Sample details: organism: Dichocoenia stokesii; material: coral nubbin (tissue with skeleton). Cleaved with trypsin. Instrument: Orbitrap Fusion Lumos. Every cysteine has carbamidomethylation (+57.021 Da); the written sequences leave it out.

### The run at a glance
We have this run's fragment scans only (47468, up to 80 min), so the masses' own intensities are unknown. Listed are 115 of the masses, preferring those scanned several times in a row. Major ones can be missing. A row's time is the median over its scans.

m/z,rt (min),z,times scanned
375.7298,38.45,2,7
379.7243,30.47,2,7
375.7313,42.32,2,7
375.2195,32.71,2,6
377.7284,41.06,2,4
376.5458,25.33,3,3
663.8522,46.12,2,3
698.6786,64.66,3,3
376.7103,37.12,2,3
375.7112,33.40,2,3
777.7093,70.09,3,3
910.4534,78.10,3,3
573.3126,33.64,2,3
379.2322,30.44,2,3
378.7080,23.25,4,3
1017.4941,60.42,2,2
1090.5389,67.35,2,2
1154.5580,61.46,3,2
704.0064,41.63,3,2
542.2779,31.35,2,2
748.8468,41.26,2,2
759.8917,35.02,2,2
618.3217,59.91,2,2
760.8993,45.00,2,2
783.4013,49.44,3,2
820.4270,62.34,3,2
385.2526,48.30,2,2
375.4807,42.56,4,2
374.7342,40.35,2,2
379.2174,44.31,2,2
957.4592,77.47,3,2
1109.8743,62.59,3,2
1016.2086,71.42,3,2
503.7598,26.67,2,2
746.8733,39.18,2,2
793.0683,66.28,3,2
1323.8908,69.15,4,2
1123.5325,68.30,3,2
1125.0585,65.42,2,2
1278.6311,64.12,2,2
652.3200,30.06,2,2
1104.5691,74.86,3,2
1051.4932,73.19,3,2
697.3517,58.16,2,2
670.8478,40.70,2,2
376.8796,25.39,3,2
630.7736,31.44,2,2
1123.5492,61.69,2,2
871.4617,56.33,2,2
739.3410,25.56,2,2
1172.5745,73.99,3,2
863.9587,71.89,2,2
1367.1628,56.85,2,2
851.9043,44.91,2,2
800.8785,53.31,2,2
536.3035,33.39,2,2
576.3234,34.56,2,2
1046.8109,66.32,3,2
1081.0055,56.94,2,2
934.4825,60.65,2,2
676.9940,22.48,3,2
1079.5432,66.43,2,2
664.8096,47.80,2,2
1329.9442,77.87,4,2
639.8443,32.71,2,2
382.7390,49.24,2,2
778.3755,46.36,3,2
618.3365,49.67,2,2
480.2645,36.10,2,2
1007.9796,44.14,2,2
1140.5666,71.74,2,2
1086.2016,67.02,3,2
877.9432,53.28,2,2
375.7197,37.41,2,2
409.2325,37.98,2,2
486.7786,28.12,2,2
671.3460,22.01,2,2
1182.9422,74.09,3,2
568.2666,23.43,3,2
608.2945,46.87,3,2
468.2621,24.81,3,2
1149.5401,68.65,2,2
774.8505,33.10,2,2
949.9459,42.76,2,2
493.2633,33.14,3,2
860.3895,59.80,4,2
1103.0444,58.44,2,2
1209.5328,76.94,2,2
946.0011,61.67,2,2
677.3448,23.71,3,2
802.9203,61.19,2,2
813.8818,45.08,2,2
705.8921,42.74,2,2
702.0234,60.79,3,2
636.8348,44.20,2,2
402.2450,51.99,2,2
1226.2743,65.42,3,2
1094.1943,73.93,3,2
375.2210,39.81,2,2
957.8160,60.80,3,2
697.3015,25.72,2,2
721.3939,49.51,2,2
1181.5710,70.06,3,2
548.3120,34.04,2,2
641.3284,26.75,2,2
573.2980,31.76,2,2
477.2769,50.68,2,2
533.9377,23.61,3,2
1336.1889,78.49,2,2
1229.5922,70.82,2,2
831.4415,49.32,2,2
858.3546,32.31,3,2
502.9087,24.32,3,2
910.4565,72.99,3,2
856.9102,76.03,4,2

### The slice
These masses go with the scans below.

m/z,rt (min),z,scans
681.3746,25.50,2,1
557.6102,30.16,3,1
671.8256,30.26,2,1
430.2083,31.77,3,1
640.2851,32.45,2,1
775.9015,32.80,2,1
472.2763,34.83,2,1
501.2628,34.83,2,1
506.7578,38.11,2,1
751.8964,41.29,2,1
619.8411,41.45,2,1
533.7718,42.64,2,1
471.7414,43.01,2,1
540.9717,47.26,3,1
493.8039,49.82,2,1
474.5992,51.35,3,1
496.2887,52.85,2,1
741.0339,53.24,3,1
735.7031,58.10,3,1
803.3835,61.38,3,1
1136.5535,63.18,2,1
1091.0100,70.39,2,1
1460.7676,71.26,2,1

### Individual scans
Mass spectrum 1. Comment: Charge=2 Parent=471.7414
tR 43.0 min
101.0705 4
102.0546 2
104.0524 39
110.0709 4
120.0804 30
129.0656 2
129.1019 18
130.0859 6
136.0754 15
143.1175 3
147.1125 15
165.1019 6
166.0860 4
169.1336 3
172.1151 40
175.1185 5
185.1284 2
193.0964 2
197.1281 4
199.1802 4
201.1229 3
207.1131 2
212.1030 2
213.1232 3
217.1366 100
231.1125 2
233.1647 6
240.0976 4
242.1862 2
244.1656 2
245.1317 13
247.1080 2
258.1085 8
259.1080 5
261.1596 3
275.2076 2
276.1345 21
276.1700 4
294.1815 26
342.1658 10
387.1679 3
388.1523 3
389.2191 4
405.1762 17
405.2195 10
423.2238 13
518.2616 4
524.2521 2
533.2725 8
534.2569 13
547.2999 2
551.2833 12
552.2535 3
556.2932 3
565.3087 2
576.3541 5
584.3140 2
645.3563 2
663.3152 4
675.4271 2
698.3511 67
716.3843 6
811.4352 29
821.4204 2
Fragment matches:
101.0705  imm Q
102.0546  imm E
104.0524  imm M
120.0804  imm F
129.1019  y1-H2O
130.0859  y1-NH3
147.1125  y1
217.1366  a2
233.1647  int(LF-CO)
240.0976  int(QE-H2O)
245.1317  b2
258.1085  int(QE)
261.1596  int(LF)
276.1345  int(FQ)
276.1700  y2-H2O
294.1815  y2
387.1679  int(FQE-H2O)
389.2191  int(LFQ)
405.1762  int(FQE)
423.2238  y3
518.2616  int(LFQE)
533.2725  y4-H2O
534.2569  y4-NH3
551.2833  y4
698.3511  y5
811.4352  y6
ID: MLFQEFK 0.99

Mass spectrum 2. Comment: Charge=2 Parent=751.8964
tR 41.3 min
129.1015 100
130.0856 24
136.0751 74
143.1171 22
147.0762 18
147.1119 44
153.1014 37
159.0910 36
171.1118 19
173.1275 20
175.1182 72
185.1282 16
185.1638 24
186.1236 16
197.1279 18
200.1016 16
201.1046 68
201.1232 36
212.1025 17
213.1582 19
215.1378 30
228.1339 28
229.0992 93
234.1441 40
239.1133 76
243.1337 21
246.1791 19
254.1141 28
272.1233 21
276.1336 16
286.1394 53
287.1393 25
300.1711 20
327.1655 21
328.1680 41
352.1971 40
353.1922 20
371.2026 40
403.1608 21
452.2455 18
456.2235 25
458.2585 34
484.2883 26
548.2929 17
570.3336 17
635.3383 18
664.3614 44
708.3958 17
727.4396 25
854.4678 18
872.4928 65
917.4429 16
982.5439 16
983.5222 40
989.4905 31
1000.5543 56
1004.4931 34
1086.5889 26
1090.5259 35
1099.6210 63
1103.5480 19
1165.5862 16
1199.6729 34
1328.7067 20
Fragment matches:
129.1015  y1-H2O
130.0856  y1-NH3
147.0762  a2
147.1119  y1
234.1441  y2
254.1141  b3-H2O
272.1233  b3
328.1680  int(PMV)
353.1922  y3-H2O
371.2026  y3
403.1608  b4
456.2235  int(PMVQ)
484.2883  y4
664.3614  y11²⁺
708.3958  y6-NH3
872.4928  y7
982.5439  y8-H2O
983.5222  y8-NH3
1000.5543  y8
1099.6210  y9
ID: SSPMVQFQLLHSK as its M+1 isotope 0.99

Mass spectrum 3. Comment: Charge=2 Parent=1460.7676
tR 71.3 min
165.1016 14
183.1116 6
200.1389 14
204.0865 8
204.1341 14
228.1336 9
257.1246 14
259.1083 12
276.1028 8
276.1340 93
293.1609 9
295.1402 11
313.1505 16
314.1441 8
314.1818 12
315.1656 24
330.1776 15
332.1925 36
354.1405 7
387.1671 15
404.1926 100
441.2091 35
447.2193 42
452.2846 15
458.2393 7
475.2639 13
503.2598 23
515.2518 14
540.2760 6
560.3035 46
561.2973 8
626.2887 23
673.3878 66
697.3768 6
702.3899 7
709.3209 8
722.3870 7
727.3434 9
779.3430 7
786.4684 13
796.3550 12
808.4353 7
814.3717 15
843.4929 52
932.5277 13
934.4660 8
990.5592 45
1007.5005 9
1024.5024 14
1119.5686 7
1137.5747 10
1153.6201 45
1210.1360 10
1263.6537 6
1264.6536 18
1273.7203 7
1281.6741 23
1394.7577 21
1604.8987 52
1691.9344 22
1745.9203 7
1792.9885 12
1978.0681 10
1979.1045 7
Fragment matches:
200.1389  int(QV-CO)
204.1341  y2
228.1336  int(QV)
257.1246  int(QQ)
259.1083  b2-NH3
276.1340  b2
295.1402  int(PSQ-H2O)
313.1505  int(PSQ)
314.1441  int(QQG)
314.1818  y3-H2O
315.1656  y3-NH3
332.1925  y3
387.1671  b3-NH3
404.1926  b3
441.2091  int(PSQQ)
447.2193  y4
452.2846  int(PLLQ)
475.2639  a4
503.2598  b4
560.3035  y5
626.2887  int(PSQQGQ)
673.3878  y6
786.4684  y7
843.4929  y8
990.5592  y9
1153.6201  y10
1264.6536  y11-NH3
1281.6741  y11
1394.7577  y12
1604.8987  y14
1691.9344  y15
1792.9885  y16
1978.0681  y18
ID: FQQVPSQQGQTSPLLQYFGILLDQGK 0.99

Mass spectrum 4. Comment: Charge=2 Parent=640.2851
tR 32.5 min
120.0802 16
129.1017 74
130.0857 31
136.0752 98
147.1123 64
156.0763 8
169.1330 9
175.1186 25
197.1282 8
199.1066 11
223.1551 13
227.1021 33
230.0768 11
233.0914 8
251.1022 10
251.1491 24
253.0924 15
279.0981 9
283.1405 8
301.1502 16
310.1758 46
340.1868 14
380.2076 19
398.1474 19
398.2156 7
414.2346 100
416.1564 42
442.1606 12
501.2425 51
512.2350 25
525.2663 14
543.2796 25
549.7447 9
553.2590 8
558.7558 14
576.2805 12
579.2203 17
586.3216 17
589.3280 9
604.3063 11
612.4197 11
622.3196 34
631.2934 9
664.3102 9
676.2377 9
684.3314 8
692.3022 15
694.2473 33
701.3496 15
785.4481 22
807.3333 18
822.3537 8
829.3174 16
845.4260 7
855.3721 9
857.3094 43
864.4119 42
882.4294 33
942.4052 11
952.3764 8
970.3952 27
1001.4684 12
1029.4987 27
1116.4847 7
Fragment matches:
129.1017  y1-H2O
130.0857  y1-NH3
136.0752  imm Y
147.1123  y1
251.1022  a2
253.0924  int(DH)
279.0981  b2
310.1758  y2
398.1474  b3-H2O
416.1564  b3
442.1606  int(YDY)
501.2425  y7²⁺
549.7447  y8-H2O²⁺
558.7558  y8²⁺
579.2203  b4
586.3216  y4
676.2377  b5-H2O
684.3314  y5-NH3
694.2473  b5
701.3496  y5
829.3174  a6
857.3094  b6
864.4119  y6
942.4052  a7
952.3764  b7-H2O
970.3952  b7
1001.4684  y7
ID: YDHYDYLYK 0.99

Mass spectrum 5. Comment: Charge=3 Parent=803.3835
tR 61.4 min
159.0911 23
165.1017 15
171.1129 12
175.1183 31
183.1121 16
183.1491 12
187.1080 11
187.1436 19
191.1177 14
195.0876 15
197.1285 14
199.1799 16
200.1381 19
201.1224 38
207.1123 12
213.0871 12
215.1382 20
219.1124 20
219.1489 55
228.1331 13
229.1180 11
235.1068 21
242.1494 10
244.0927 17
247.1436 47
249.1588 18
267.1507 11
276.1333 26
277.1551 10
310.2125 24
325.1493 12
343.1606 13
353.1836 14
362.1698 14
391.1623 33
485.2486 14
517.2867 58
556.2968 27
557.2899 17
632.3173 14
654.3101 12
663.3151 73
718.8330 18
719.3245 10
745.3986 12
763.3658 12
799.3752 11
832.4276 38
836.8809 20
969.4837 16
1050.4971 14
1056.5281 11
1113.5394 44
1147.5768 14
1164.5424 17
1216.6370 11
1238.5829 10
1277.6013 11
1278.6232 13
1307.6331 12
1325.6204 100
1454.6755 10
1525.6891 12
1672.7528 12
Fragment matches:
159.0911  imm W
175.1183  y1
183.1121  int(SI-H2O)
191.1177  int(FA-CO)
201.1224  int(SI)
213.0871  int(PD)
219.1124  int(FA)
219.1489  a2
229.1180  int(ID)
244.0927  int(QD)
247.1436  b2
276.1333  int(FQ)
343.1606  int(QDV)
362.1698  int(DVF)
391.1623  int(FQD)
485.2486  y8²⁺
517.2867  y4
632.3173  y5
654.3101  y12-H2O²⁺
663.3151  y12²⁺
718.8330  y13-H2O²⁺
719.3245  y13-NH3²⁺
745.3986  y6
832.4276  y7
836.8809  y15²⁺
969.4837  y8
1056.5281  y9
1113.5394  y10
1325.6204  y12
1454.6755  y13
1525.6891  y14
1672.7528  y15
ID: VFFQDVFAEPDGSHSIDGVWR 0.99

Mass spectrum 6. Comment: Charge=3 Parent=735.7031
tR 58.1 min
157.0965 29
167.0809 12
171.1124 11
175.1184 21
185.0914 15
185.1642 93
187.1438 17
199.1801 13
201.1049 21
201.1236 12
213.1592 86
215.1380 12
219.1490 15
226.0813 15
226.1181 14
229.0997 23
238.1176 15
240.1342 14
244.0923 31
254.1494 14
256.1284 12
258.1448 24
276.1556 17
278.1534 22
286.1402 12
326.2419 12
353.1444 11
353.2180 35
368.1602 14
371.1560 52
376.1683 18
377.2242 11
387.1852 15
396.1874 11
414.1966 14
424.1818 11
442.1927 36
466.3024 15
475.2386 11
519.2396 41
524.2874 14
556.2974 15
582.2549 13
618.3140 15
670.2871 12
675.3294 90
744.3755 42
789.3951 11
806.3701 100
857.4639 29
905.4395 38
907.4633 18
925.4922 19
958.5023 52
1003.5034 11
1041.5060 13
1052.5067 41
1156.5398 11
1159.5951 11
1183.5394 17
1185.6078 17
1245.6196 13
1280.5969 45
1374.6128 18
Fragment matches: -
ID: no confident match

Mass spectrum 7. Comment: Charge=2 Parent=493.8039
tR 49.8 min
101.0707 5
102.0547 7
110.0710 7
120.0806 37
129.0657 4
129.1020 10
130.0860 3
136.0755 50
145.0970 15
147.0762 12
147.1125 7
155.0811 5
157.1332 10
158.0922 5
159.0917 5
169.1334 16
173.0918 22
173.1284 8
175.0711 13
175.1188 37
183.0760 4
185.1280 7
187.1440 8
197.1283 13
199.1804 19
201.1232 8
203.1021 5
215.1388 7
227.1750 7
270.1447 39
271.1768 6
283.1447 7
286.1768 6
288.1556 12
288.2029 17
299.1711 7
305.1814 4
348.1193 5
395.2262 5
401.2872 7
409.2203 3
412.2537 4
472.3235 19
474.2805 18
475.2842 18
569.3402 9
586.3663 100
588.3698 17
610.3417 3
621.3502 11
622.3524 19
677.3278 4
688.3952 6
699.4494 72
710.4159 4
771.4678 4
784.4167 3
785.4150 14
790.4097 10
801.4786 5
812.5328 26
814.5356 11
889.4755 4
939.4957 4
Fragment matches:
147.0762  a2
157.1332  int(AL-CO)
158.0922  y1-NH3
173.1284  int(SL-CO)
175.0711  b2
175.1188  y1
185.1280  int(AL)
199.1804  int(LI-CO)
201.1232  int(SL)
227.1750  int(LI)
270.1447  b3-H2O
271.1768  y2-NH3
288.1556  b3
288.2029  y2
299.1711  int(INA)
401.2872  y3
412.2537  int(LINA)
472.3235  y4
569.3402  y5-NH3
586.3663  y5
699.4494  y6
812.5328  y7
ID: SSLINALIR 0.50 or SSLINALLR 0.50
I/L variants: identical fragment masses.
Likely also present: TALLGLLGTK, 2+, precursor 493.82. Ions: y1 147.1125, b2 173.0918, b3 286.1768, y3 305.1814, y6 588.3698, y8 814.5356

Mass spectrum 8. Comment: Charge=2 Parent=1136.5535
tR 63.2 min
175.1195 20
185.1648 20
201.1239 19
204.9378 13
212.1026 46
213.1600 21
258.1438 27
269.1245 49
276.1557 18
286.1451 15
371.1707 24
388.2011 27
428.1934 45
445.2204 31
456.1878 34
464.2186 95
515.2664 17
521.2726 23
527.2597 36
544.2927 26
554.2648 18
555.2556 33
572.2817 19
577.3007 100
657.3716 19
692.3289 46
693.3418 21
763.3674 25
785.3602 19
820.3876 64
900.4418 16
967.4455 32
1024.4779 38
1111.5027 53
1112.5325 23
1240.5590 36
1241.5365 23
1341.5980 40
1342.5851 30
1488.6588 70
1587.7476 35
Fragment matches:
185.1648  a2
212.1026  int(PN)
213.1600  b2
258.1438  y2-H2O
269.1245  int(GPN)
276.1557  y2
464.2186  y4
521.2726  b6-NH3
577.3007  y5
692.3289  y6
763.3674  y7
785.3602  y15-H2O²⁺
820.3876  y8
967.4455  y9
1024.4779  y10
1111.5027  y11
1240.5590  y12
1341.5980  y13
1488.6588  y14
1587.7476  y15
ID: LVGPNGFVFTESGFGADIGMEK 0.99

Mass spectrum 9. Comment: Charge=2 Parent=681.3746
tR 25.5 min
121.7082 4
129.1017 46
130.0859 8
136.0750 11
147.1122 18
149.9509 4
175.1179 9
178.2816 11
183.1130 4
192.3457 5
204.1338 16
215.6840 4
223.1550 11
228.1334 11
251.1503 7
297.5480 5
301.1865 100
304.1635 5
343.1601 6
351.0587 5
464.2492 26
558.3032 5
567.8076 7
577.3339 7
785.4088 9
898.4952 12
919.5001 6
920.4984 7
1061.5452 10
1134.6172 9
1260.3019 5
Fragment matches:
129.1017  y1-H2O
130.0859  y1-NH3
136.0750  imm Y
147.1122  y1
204.1338  y2
228.1334  b2
301.1865  y3
343.1601  int(DQV)
464.2492  y4
567.8076  y10²⁺
577.3339  y5
785.4088  b7
898.4952  b8
1134.6172  y10
ID: LNSKDQVIYPGK 0.99

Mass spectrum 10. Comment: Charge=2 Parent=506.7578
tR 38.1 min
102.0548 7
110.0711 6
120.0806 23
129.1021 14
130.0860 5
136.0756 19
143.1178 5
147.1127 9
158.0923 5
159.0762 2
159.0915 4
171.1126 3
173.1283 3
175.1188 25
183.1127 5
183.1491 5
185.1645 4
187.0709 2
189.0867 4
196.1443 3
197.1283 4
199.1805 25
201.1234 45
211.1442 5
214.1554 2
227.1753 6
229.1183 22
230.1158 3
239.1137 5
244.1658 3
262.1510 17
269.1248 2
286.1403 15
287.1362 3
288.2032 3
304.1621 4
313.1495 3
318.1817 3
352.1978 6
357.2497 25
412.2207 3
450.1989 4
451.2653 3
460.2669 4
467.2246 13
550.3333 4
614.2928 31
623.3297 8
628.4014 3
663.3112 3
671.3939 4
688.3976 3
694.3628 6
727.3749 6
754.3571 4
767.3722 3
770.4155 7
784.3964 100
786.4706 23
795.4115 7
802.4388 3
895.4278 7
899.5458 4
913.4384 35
Fragment matches:
102.0548  imm E
120.0806  imm F
136.0756  imm Y
143.1178  int(GL-CO)
158.0923  y1-NH3
159.0762  int(EG-CO)
171.1126  int(GL)
175.1188  y1
187.0709  int(EG)
201.1234  a2
229.1183  b2
286.1403  b3
287.1362  y2-NH3
304.1621  y2
318.1817  int(GLF)
450.1989  y3-NH3
467.2246  y3
614.2928  y4
727.3749  y5
767.3722  y6-NH3
784.3964  y6
895.4278  y7-H2O
913.4384  y7
ID: VEGLFYER 0.99

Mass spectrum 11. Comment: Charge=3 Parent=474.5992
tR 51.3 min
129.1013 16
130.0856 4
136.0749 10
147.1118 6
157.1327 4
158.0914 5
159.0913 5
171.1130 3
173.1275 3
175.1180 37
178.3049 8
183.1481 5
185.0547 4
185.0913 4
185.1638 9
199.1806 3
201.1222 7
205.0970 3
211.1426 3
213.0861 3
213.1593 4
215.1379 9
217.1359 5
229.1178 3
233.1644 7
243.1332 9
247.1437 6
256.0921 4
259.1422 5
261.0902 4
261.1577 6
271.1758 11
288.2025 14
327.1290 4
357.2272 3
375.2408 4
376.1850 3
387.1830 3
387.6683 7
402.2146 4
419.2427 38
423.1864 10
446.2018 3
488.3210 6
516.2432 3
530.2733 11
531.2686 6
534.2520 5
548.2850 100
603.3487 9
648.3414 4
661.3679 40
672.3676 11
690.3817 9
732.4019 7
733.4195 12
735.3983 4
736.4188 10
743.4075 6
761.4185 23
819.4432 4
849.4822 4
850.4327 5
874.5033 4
Fragment matches:
158.0914  y1-NH3
175.1180  y1
201.1222  int(ID-CO)
211.1426  b2-NH3
215.1379  int(IE-CO)
229.1178  int(ID)
233.1644  int(FI-CO)
243.1332  int(IE)
247.1437  int(VF)
261.0902  int(EM)
261.1577  int(FI)
271.1758  y2-NH3
288.2025  y2
357.2272  b3-H2O
375.2408  b3
376.1850  int(FID)
402.2146  y3-NH3
419.2427  y3
488.3210  b4
530.2733  y4-H2O
548.2850  y4
603.3487  b5
661.3679  y5
672.3676  b6-H2O
690.3817  b6
732.4019  y6
733.4195  a7
743.4075  b7-H2O
761.4185  b7
819.4432  y7
874.5033  b8
ID: KVFIDSAIEMLR 0.99

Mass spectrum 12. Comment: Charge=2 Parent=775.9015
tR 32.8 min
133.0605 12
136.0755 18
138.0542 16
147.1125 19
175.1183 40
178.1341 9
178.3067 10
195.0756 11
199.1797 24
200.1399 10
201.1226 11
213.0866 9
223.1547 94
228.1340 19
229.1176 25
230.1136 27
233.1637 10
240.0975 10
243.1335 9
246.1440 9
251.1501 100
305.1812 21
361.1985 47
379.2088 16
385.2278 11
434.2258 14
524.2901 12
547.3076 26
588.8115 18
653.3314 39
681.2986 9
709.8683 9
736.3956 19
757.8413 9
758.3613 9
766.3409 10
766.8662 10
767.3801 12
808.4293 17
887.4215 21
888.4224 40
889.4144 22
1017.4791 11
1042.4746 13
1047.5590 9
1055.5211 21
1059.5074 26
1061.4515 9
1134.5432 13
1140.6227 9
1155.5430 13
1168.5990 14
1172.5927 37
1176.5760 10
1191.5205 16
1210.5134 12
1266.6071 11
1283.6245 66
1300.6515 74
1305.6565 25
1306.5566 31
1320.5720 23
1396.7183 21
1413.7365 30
Fragment matches:
133.0605  y1
223.1547  a2
228.1340  y2-H2O
229.1176  y2-NH3
243.1335  int(EL)
246.1440  y2
251.1501  b2
361.1985  b3-H2O
379.2088  b3
524.2901  b9²⁺
588.8115  b10²⁺
653.3314  b11²⁺
709.8683  b12²⁺
767.3801  p-NH3²⁺
1042.4746  y9-NH3
1059.5074  y9
1172.5927  y10
1283.6245  y11-NH3
1300.6515  y11
1305.6565  b11
1396.7183  y12-NH3
1413.7365  y12
ID: HLQLAVRNDEELN 0.99

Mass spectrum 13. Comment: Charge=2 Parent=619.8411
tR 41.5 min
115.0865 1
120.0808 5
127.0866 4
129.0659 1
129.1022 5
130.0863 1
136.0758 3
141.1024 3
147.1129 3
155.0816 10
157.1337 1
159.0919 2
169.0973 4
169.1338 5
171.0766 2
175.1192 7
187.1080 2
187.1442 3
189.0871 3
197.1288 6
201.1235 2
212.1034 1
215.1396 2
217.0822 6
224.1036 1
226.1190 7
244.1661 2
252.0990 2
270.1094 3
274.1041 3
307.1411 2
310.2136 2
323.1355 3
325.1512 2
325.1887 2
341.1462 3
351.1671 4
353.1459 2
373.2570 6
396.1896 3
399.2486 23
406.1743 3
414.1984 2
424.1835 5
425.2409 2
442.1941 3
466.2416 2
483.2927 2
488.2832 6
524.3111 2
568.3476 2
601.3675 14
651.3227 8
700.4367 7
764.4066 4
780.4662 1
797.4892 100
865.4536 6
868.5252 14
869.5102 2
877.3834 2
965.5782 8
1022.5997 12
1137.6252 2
Fragment matches:
127.0866  int(GP-CO)
141.1024  int(PA-CO)
155.0816  int(GP)
169.0973  int(PA)
169.1338  int(PV-CO)
175.1192  y1
189.0871  a2
197.1288  int(PV)
217.0822  b2
226.1190  int(GPA)
270.1094  int(DGP)
274.1041  b3
310.2136  int(PVI)
341.1462  int(DGPA)
353.1459  b4-H2O
373.2570  y3
399.2486  y7²⁺
414.1984  a5
424.1835  b5-H2O
425.2409  int(PVID)
442.1941  b5
483.2927  y9²⁺
488.2832  y4
524.3111  int(PVIDV)
601.3675  y5
700.4367  y6
780.4662  y7-NH3
797.4892  y7
868.5252  y8
965.5782  y9
1022.5997  y10
1137.6252  y11
ID: TDGPAPVIDVVR 0.99

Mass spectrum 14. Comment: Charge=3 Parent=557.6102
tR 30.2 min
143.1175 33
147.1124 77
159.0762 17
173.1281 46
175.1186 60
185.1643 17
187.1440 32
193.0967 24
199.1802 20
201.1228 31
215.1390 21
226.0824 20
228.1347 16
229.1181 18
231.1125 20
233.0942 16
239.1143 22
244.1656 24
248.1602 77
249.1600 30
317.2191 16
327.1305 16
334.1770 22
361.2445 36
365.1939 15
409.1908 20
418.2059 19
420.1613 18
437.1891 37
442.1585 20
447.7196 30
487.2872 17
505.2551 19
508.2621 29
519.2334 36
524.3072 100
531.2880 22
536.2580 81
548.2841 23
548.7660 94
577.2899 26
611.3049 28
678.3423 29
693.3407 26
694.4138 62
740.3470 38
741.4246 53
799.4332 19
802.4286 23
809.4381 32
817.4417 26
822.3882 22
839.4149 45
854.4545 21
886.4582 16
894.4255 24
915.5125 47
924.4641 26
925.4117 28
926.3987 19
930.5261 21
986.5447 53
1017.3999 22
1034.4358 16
Fragment matches:
147.1124  y1
248.1602  y2
327.1305  int(PND)
334.1770  int(GIY)
361.2445  y3
365.1939  int(QHV)
409.1908  a4
420.1613  b4-NH3
437.1891  b4
442.1585  int(PNDD)
508.2621  a5
519.2334  b5-NH3
524.3072  y4
536.2580  b5
694.4138  y6
809.4381  y7
924.4641  y8
1017.3999  b10-NH3
1034.4358  b10
ID: GNQHVPNDDGIYITK 0.99

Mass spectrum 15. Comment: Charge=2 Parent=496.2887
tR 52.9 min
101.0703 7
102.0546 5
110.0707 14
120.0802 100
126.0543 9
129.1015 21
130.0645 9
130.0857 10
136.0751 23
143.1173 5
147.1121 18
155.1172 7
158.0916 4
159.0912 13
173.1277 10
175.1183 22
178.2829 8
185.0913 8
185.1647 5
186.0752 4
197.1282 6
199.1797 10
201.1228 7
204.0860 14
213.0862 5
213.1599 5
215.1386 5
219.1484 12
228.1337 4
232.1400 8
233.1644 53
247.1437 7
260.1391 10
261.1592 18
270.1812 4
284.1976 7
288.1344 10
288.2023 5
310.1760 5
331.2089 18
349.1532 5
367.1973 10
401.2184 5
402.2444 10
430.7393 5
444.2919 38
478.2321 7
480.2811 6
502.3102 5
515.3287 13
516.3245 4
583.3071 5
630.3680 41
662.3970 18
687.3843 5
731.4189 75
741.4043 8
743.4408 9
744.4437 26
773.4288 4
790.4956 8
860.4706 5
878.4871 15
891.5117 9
Fragment matches:
120.0802  imm F
158.0916  y1-NH3
159.0912  imm W
175.1183  y1
185.1647  int(IV-CO)
213.1599  int(IV)
232.1400  y2
233.1644  a2
260.1391  int(TW-CO)
261.1592  b2
270.1812  int(IVG)
288.1344  int(TW)
331.2089  y3
401.2184  int(TWI)
430.7393  y7-H2O²⁺
444.2919  y4
630.3680  y5
731.4189  y6
860.4706  y7-H2O
878.4871  y7
ID: LFTWIVGR 0.99

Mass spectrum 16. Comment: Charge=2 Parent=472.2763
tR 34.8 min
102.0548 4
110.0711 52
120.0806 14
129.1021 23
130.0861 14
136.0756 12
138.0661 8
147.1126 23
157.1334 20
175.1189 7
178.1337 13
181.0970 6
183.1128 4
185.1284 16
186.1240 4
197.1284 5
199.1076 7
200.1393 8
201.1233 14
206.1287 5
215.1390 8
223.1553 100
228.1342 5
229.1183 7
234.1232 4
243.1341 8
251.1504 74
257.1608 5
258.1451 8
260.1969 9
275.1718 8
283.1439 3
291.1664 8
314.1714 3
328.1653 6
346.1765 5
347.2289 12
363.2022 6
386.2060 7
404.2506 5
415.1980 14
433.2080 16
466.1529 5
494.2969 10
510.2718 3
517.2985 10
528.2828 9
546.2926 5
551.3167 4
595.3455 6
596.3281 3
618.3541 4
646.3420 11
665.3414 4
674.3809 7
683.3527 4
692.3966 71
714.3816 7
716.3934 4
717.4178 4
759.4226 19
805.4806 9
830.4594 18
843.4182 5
Fragment matches:
102.0548  imm E
129.1021  y1-H2O
130.0861  y1-NH3
147.1126  y1
157.1334  a2
185.1284  b2
260.1969  y2
517.2985  y4
646.3420  y5
759.4226  y6
830.4594  y7
ID: IALEEQLK 0.45 or LAIEEQIK 0.45
I/L variants: identical fragment masses.
Likely also present: HLPTFSLK, 2+, precursor 471.77. Ions: b2 251.1504, y3 347.2289, y4 494.2969, y5 595.3455, b6 683.3527, y6 692.3966, y7 805.4806

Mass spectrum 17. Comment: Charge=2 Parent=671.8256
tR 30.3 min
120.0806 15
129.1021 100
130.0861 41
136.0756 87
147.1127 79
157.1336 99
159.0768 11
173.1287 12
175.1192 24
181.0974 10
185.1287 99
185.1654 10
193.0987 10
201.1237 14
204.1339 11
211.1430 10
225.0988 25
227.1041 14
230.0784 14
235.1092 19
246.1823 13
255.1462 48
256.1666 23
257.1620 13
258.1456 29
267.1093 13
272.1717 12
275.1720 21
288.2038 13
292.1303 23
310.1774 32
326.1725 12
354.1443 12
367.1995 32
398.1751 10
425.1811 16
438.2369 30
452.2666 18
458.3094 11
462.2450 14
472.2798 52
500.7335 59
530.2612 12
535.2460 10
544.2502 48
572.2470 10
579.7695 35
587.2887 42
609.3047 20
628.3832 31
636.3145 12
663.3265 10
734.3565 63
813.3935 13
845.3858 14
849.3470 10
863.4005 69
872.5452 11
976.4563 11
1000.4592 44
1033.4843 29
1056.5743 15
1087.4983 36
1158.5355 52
Fragment matches:
120.0806  imm F
129.1021  y1-H2O
130.0861  y1-NH3
136.0756  imm Y
147.1127  y1
157.1336  a2
159.0768  int(AS)
185.1287  b2
225.0988  int(SH)
256.1666  b3
267.1093  int(HE)
310.1774  y2
354.1443  int(SHE)
367.1995  y3
425.1811  int(ASHE)
462.2450  b5-H2O
500.7335  y8²⁺
530.2612  y4
535.2460  y9-H2O²⁺
544.2502  y9²⁺
579.7695  y10²⁺
587.2887  y5
609.3047  b6
636.3145  y11²⁺
663.3265  p-NH3²⁺
734.3565  y6
813.3935  b8
845.3858  y7-H2O
863.4005  y7
976.4563  b9
1000.4592  y8
1033.4843  b10
1087.4983  y9
1158.5355  y10
ID: ALASHEFGYGYK 0.99

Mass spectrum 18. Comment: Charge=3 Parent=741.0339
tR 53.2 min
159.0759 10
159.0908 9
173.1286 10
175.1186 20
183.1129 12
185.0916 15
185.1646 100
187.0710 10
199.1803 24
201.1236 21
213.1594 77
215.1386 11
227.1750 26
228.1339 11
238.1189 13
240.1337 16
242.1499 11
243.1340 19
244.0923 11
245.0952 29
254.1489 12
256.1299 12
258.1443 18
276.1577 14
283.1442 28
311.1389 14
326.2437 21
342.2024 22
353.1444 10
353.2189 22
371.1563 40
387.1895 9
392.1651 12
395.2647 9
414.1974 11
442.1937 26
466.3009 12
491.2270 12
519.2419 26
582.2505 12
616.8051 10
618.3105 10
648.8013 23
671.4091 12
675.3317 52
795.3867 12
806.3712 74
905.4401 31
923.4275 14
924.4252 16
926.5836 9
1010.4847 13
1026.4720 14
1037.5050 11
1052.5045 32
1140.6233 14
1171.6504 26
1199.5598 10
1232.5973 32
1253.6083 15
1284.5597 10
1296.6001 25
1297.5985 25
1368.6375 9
Fragment matches: -
ID: no reliable match

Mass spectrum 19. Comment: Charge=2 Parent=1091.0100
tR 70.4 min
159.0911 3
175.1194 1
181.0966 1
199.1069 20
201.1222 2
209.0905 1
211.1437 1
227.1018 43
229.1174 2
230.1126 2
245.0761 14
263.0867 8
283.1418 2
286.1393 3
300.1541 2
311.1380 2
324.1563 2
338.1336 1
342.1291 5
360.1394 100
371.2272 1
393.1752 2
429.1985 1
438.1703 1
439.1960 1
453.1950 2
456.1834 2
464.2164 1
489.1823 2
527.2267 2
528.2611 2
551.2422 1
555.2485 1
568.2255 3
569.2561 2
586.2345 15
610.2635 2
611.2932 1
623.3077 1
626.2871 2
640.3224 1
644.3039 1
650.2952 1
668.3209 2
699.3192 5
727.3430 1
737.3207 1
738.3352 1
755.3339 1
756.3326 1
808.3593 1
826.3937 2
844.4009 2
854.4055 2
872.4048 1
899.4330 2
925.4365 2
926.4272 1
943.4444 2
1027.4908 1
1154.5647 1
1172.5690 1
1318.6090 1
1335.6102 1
Fragment matches:
159.0911  imm W
199.1069  int(PE-CO)
201.1222  a2
209.0905  int(PE-H2O)
211.1437  int(LP)
227.1018  int(PE)
229.1174  b2
230.1126  int(TQ)
245.0761  y2-H2O
263.0867  y2
283.1418  int(YF-CO)
286.1393  b3
300.1541  int(EGI)
311.1380  int(YF)
324.1563  int(PEP)
342.1291  y3-H2O
360.1394  y3
393.1752  int(TQY)
429.1985  int(EGIE)
439.1960  int(QYF)
453.1950  int(PEPE)
464.2164  int(ATQY)
489.1823  y4
528.2611  b5
568.2255  y5-H2O
586.2345  y5
668.3209  b7-H2O
699.3192  y6
854.4055  b8-H2O
872.4048  b8
925.4365  b9-H2O
943.4444  b9
1335.6102  b12
ID: VEGIEGTWATQYFLPEPED 0.99

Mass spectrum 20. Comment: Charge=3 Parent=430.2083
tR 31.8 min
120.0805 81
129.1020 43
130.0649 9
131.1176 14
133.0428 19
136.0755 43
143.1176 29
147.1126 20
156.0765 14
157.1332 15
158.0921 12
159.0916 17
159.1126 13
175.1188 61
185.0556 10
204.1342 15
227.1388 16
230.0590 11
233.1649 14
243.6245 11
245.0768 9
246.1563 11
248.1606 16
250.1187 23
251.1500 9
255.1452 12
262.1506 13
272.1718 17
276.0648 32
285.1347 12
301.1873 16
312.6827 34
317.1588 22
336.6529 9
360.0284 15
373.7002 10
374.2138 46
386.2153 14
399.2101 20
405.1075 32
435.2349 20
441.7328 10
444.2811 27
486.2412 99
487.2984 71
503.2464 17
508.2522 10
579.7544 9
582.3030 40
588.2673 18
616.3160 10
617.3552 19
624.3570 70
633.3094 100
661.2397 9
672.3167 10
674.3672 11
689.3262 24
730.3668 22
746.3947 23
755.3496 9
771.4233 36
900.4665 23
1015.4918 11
Fragment matches:
120.0805  imm F
133.0428  imm C(cam)
158.0921  y1-NH3
175.1188  y1
246.1563  y2
312.6827  y5²⁺
374.2138  y3
386.2153  y6²⁺
405.1075  int(CDE)
441.7328  y7-H2O²⁺
487.2984  y4
508.2522  y8²⁺
579.7544  y9-NH3²⁺
588.2673  y9²⁺
624.3570  y5
771.4233  y6
900.4665  y7
1015.4918  y8
ID: ICDEFHIQAR 0.99

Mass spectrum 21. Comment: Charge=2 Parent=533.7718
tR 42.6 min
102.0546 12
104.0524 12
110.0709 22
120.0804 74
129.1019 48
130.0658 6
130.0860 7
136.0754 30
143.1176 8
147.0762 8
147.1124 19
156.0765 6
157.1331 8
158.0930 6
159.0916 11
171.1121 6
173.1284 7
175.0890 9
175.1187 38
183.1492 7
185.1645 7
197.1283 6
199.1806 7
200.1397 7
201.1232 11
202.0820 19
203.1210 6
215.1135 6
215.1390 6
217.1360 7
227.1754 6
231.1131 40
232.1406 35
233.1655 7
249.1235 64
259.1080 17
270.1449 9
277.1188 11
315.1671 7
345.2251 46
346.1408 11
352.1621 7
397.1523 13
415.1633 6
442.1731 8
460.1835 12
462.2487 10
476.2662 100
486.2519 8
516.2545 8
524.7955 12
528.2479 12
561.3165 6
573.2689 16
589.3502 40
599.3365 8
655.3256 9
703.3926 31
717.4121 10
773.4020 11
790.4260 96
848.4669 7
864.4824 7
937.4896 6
Fragment matches:
102.0546  a1
104.0524  imm M
120.0804  imm F
143.1176  int(LG-CO)
158.0930  y1-NH3
171.1121  int(LG)
175.1187  y1
202.0820  int(SN)
215.1135  y2-NH3
232.1406  y2
249.1235  a2
259.1080  b2-H2O
277.1188  b2
315.1671  int(SNI)
345.2251  y3
346.1408  b3-H2O
460.1835  b4-H2O
476.2662  y4
573.2689  b5-H2O
589.3502  y5
703.3926  y6
773.4020  y7-NH3
790.4260  y7
937.4896  y8
ID: EFSNIMLGR 0.99

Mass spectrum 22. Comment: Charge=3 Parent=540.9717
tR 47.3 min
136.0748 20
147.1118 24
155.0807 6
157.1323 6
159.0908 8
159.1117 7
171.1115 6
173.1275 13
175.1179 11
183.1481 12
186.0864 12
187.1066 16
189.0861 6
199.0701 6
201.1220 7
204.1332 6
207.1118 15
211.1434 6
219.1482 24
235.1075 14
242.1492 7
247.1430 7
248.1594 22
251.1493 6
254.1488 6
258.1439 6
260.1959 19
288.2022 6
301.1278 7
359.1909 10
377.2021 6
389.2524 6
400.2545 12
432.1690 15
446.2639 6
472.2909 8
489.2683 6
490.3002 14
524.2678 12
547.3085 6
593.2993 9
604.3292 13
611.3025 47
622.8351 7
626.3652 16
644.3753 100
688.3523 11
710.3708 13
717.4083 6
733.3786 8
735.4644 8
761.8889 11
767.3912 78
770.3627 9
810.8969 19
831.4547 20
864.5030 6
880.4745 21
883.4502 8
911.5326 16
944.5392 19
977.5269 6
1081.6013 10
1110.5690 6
Fragment matches:
147.1118  y1
155.0807  int(PG)
159.1117  int(VS-CO)
171.1115  int(LG)
183.1481  int(PL-CO)
187.1066  int(VS)
207.1118  int(SF-CO)
211.1434  int(PL)
235.1075  int(SF)
248.1594  y2
359.1909  y3-H2O
377.2021  y3
389.2524  b3
472.2909  b4-H2O
489.2683  y9²⁺
490.3002  b4
524.2678  y4
611.3025  y5
626.3652  b6-H2O
644.3753  b6
710.3708  y6
767.3912  y7
880.4745  y8
911.5326  b9
977.5269  y9
ID: KLFTPGPLGVSFETK 0.99

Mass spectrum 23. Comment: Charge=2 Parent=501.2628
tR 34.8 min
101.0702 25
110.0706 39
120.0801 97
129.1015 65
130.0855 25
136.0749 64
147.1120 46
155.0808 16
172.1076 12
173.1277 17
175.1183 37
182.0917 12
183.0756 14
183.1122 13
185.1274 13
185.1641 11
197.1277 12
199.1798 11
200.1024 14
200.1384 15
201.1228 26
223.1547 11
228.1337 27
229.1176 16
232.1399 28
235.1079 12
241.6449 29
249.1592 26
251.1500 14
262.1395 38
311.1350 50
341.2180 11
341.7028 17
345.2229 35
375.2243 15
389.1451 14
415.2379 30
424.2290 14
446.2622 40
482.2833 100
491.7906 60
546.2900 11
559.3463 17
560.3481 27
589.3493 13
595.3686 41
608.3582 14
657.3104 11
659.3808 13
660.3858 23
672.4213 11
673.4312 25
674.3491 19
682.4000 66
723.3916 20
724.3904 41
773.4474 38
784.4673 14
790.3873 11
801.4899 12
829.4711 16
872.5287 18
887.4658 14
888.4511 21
Fragment matches:
110.0706  imm H
120.0801  imm F
175.1183  y1
232.1399  y2
241.6449  y4²⁺
341.7028  y6²⁺
345.2229  y3
389.1451  b4-H2O
415.2379  y7²⁺
482.2833  y4
595.3686  y5
682.4000  y6
829.4711  y7
ID: GDFSIHIGR 0.99

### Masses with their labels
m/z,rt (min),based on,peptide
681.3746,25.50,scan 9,LNSKDQVIYPGK
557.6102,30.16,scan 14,GNQHVPNDDGIYITK
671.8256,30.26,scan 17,ALASHEFGYGYK
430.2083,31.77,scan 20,ICDEFHIQAR
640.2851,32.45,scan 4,YDHYDYLYK
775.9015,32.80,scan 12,HLQLAVRNDEELN
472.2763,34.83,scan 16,IALEEQLK (I or L uncertain)
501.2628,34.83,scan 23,GDFSIHIGR
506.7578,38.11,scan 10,VEGLFYER
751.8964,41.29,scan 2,SSPMVQFQLLHSK as its M+1 isotope
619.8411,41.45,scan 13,TDGPAPVIDVVR
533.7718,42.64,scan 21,EFSNIMLGR
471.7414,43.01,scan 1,MLFQEFK
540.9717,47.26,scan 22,KLFTPGPLGVSFETK
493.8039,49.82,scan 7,SSLINALIR (I or L uncertain)
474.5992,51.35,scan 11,KVFIDSAIEMLR
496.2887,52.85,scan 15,LFTWIVGR
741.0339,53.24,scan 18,unknown
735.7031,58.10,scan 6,unknown
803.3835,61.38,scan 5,VFFQDVFAEPDGSHSIDGVWR
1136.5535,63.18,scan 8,LVGPNGFVFTESGFGADIGMEK
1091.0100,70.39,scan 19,VEGIEGTWATQYFLPEPED
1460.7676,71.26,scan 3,FQQVPSQQGQTSPLLQYFGILLDQGK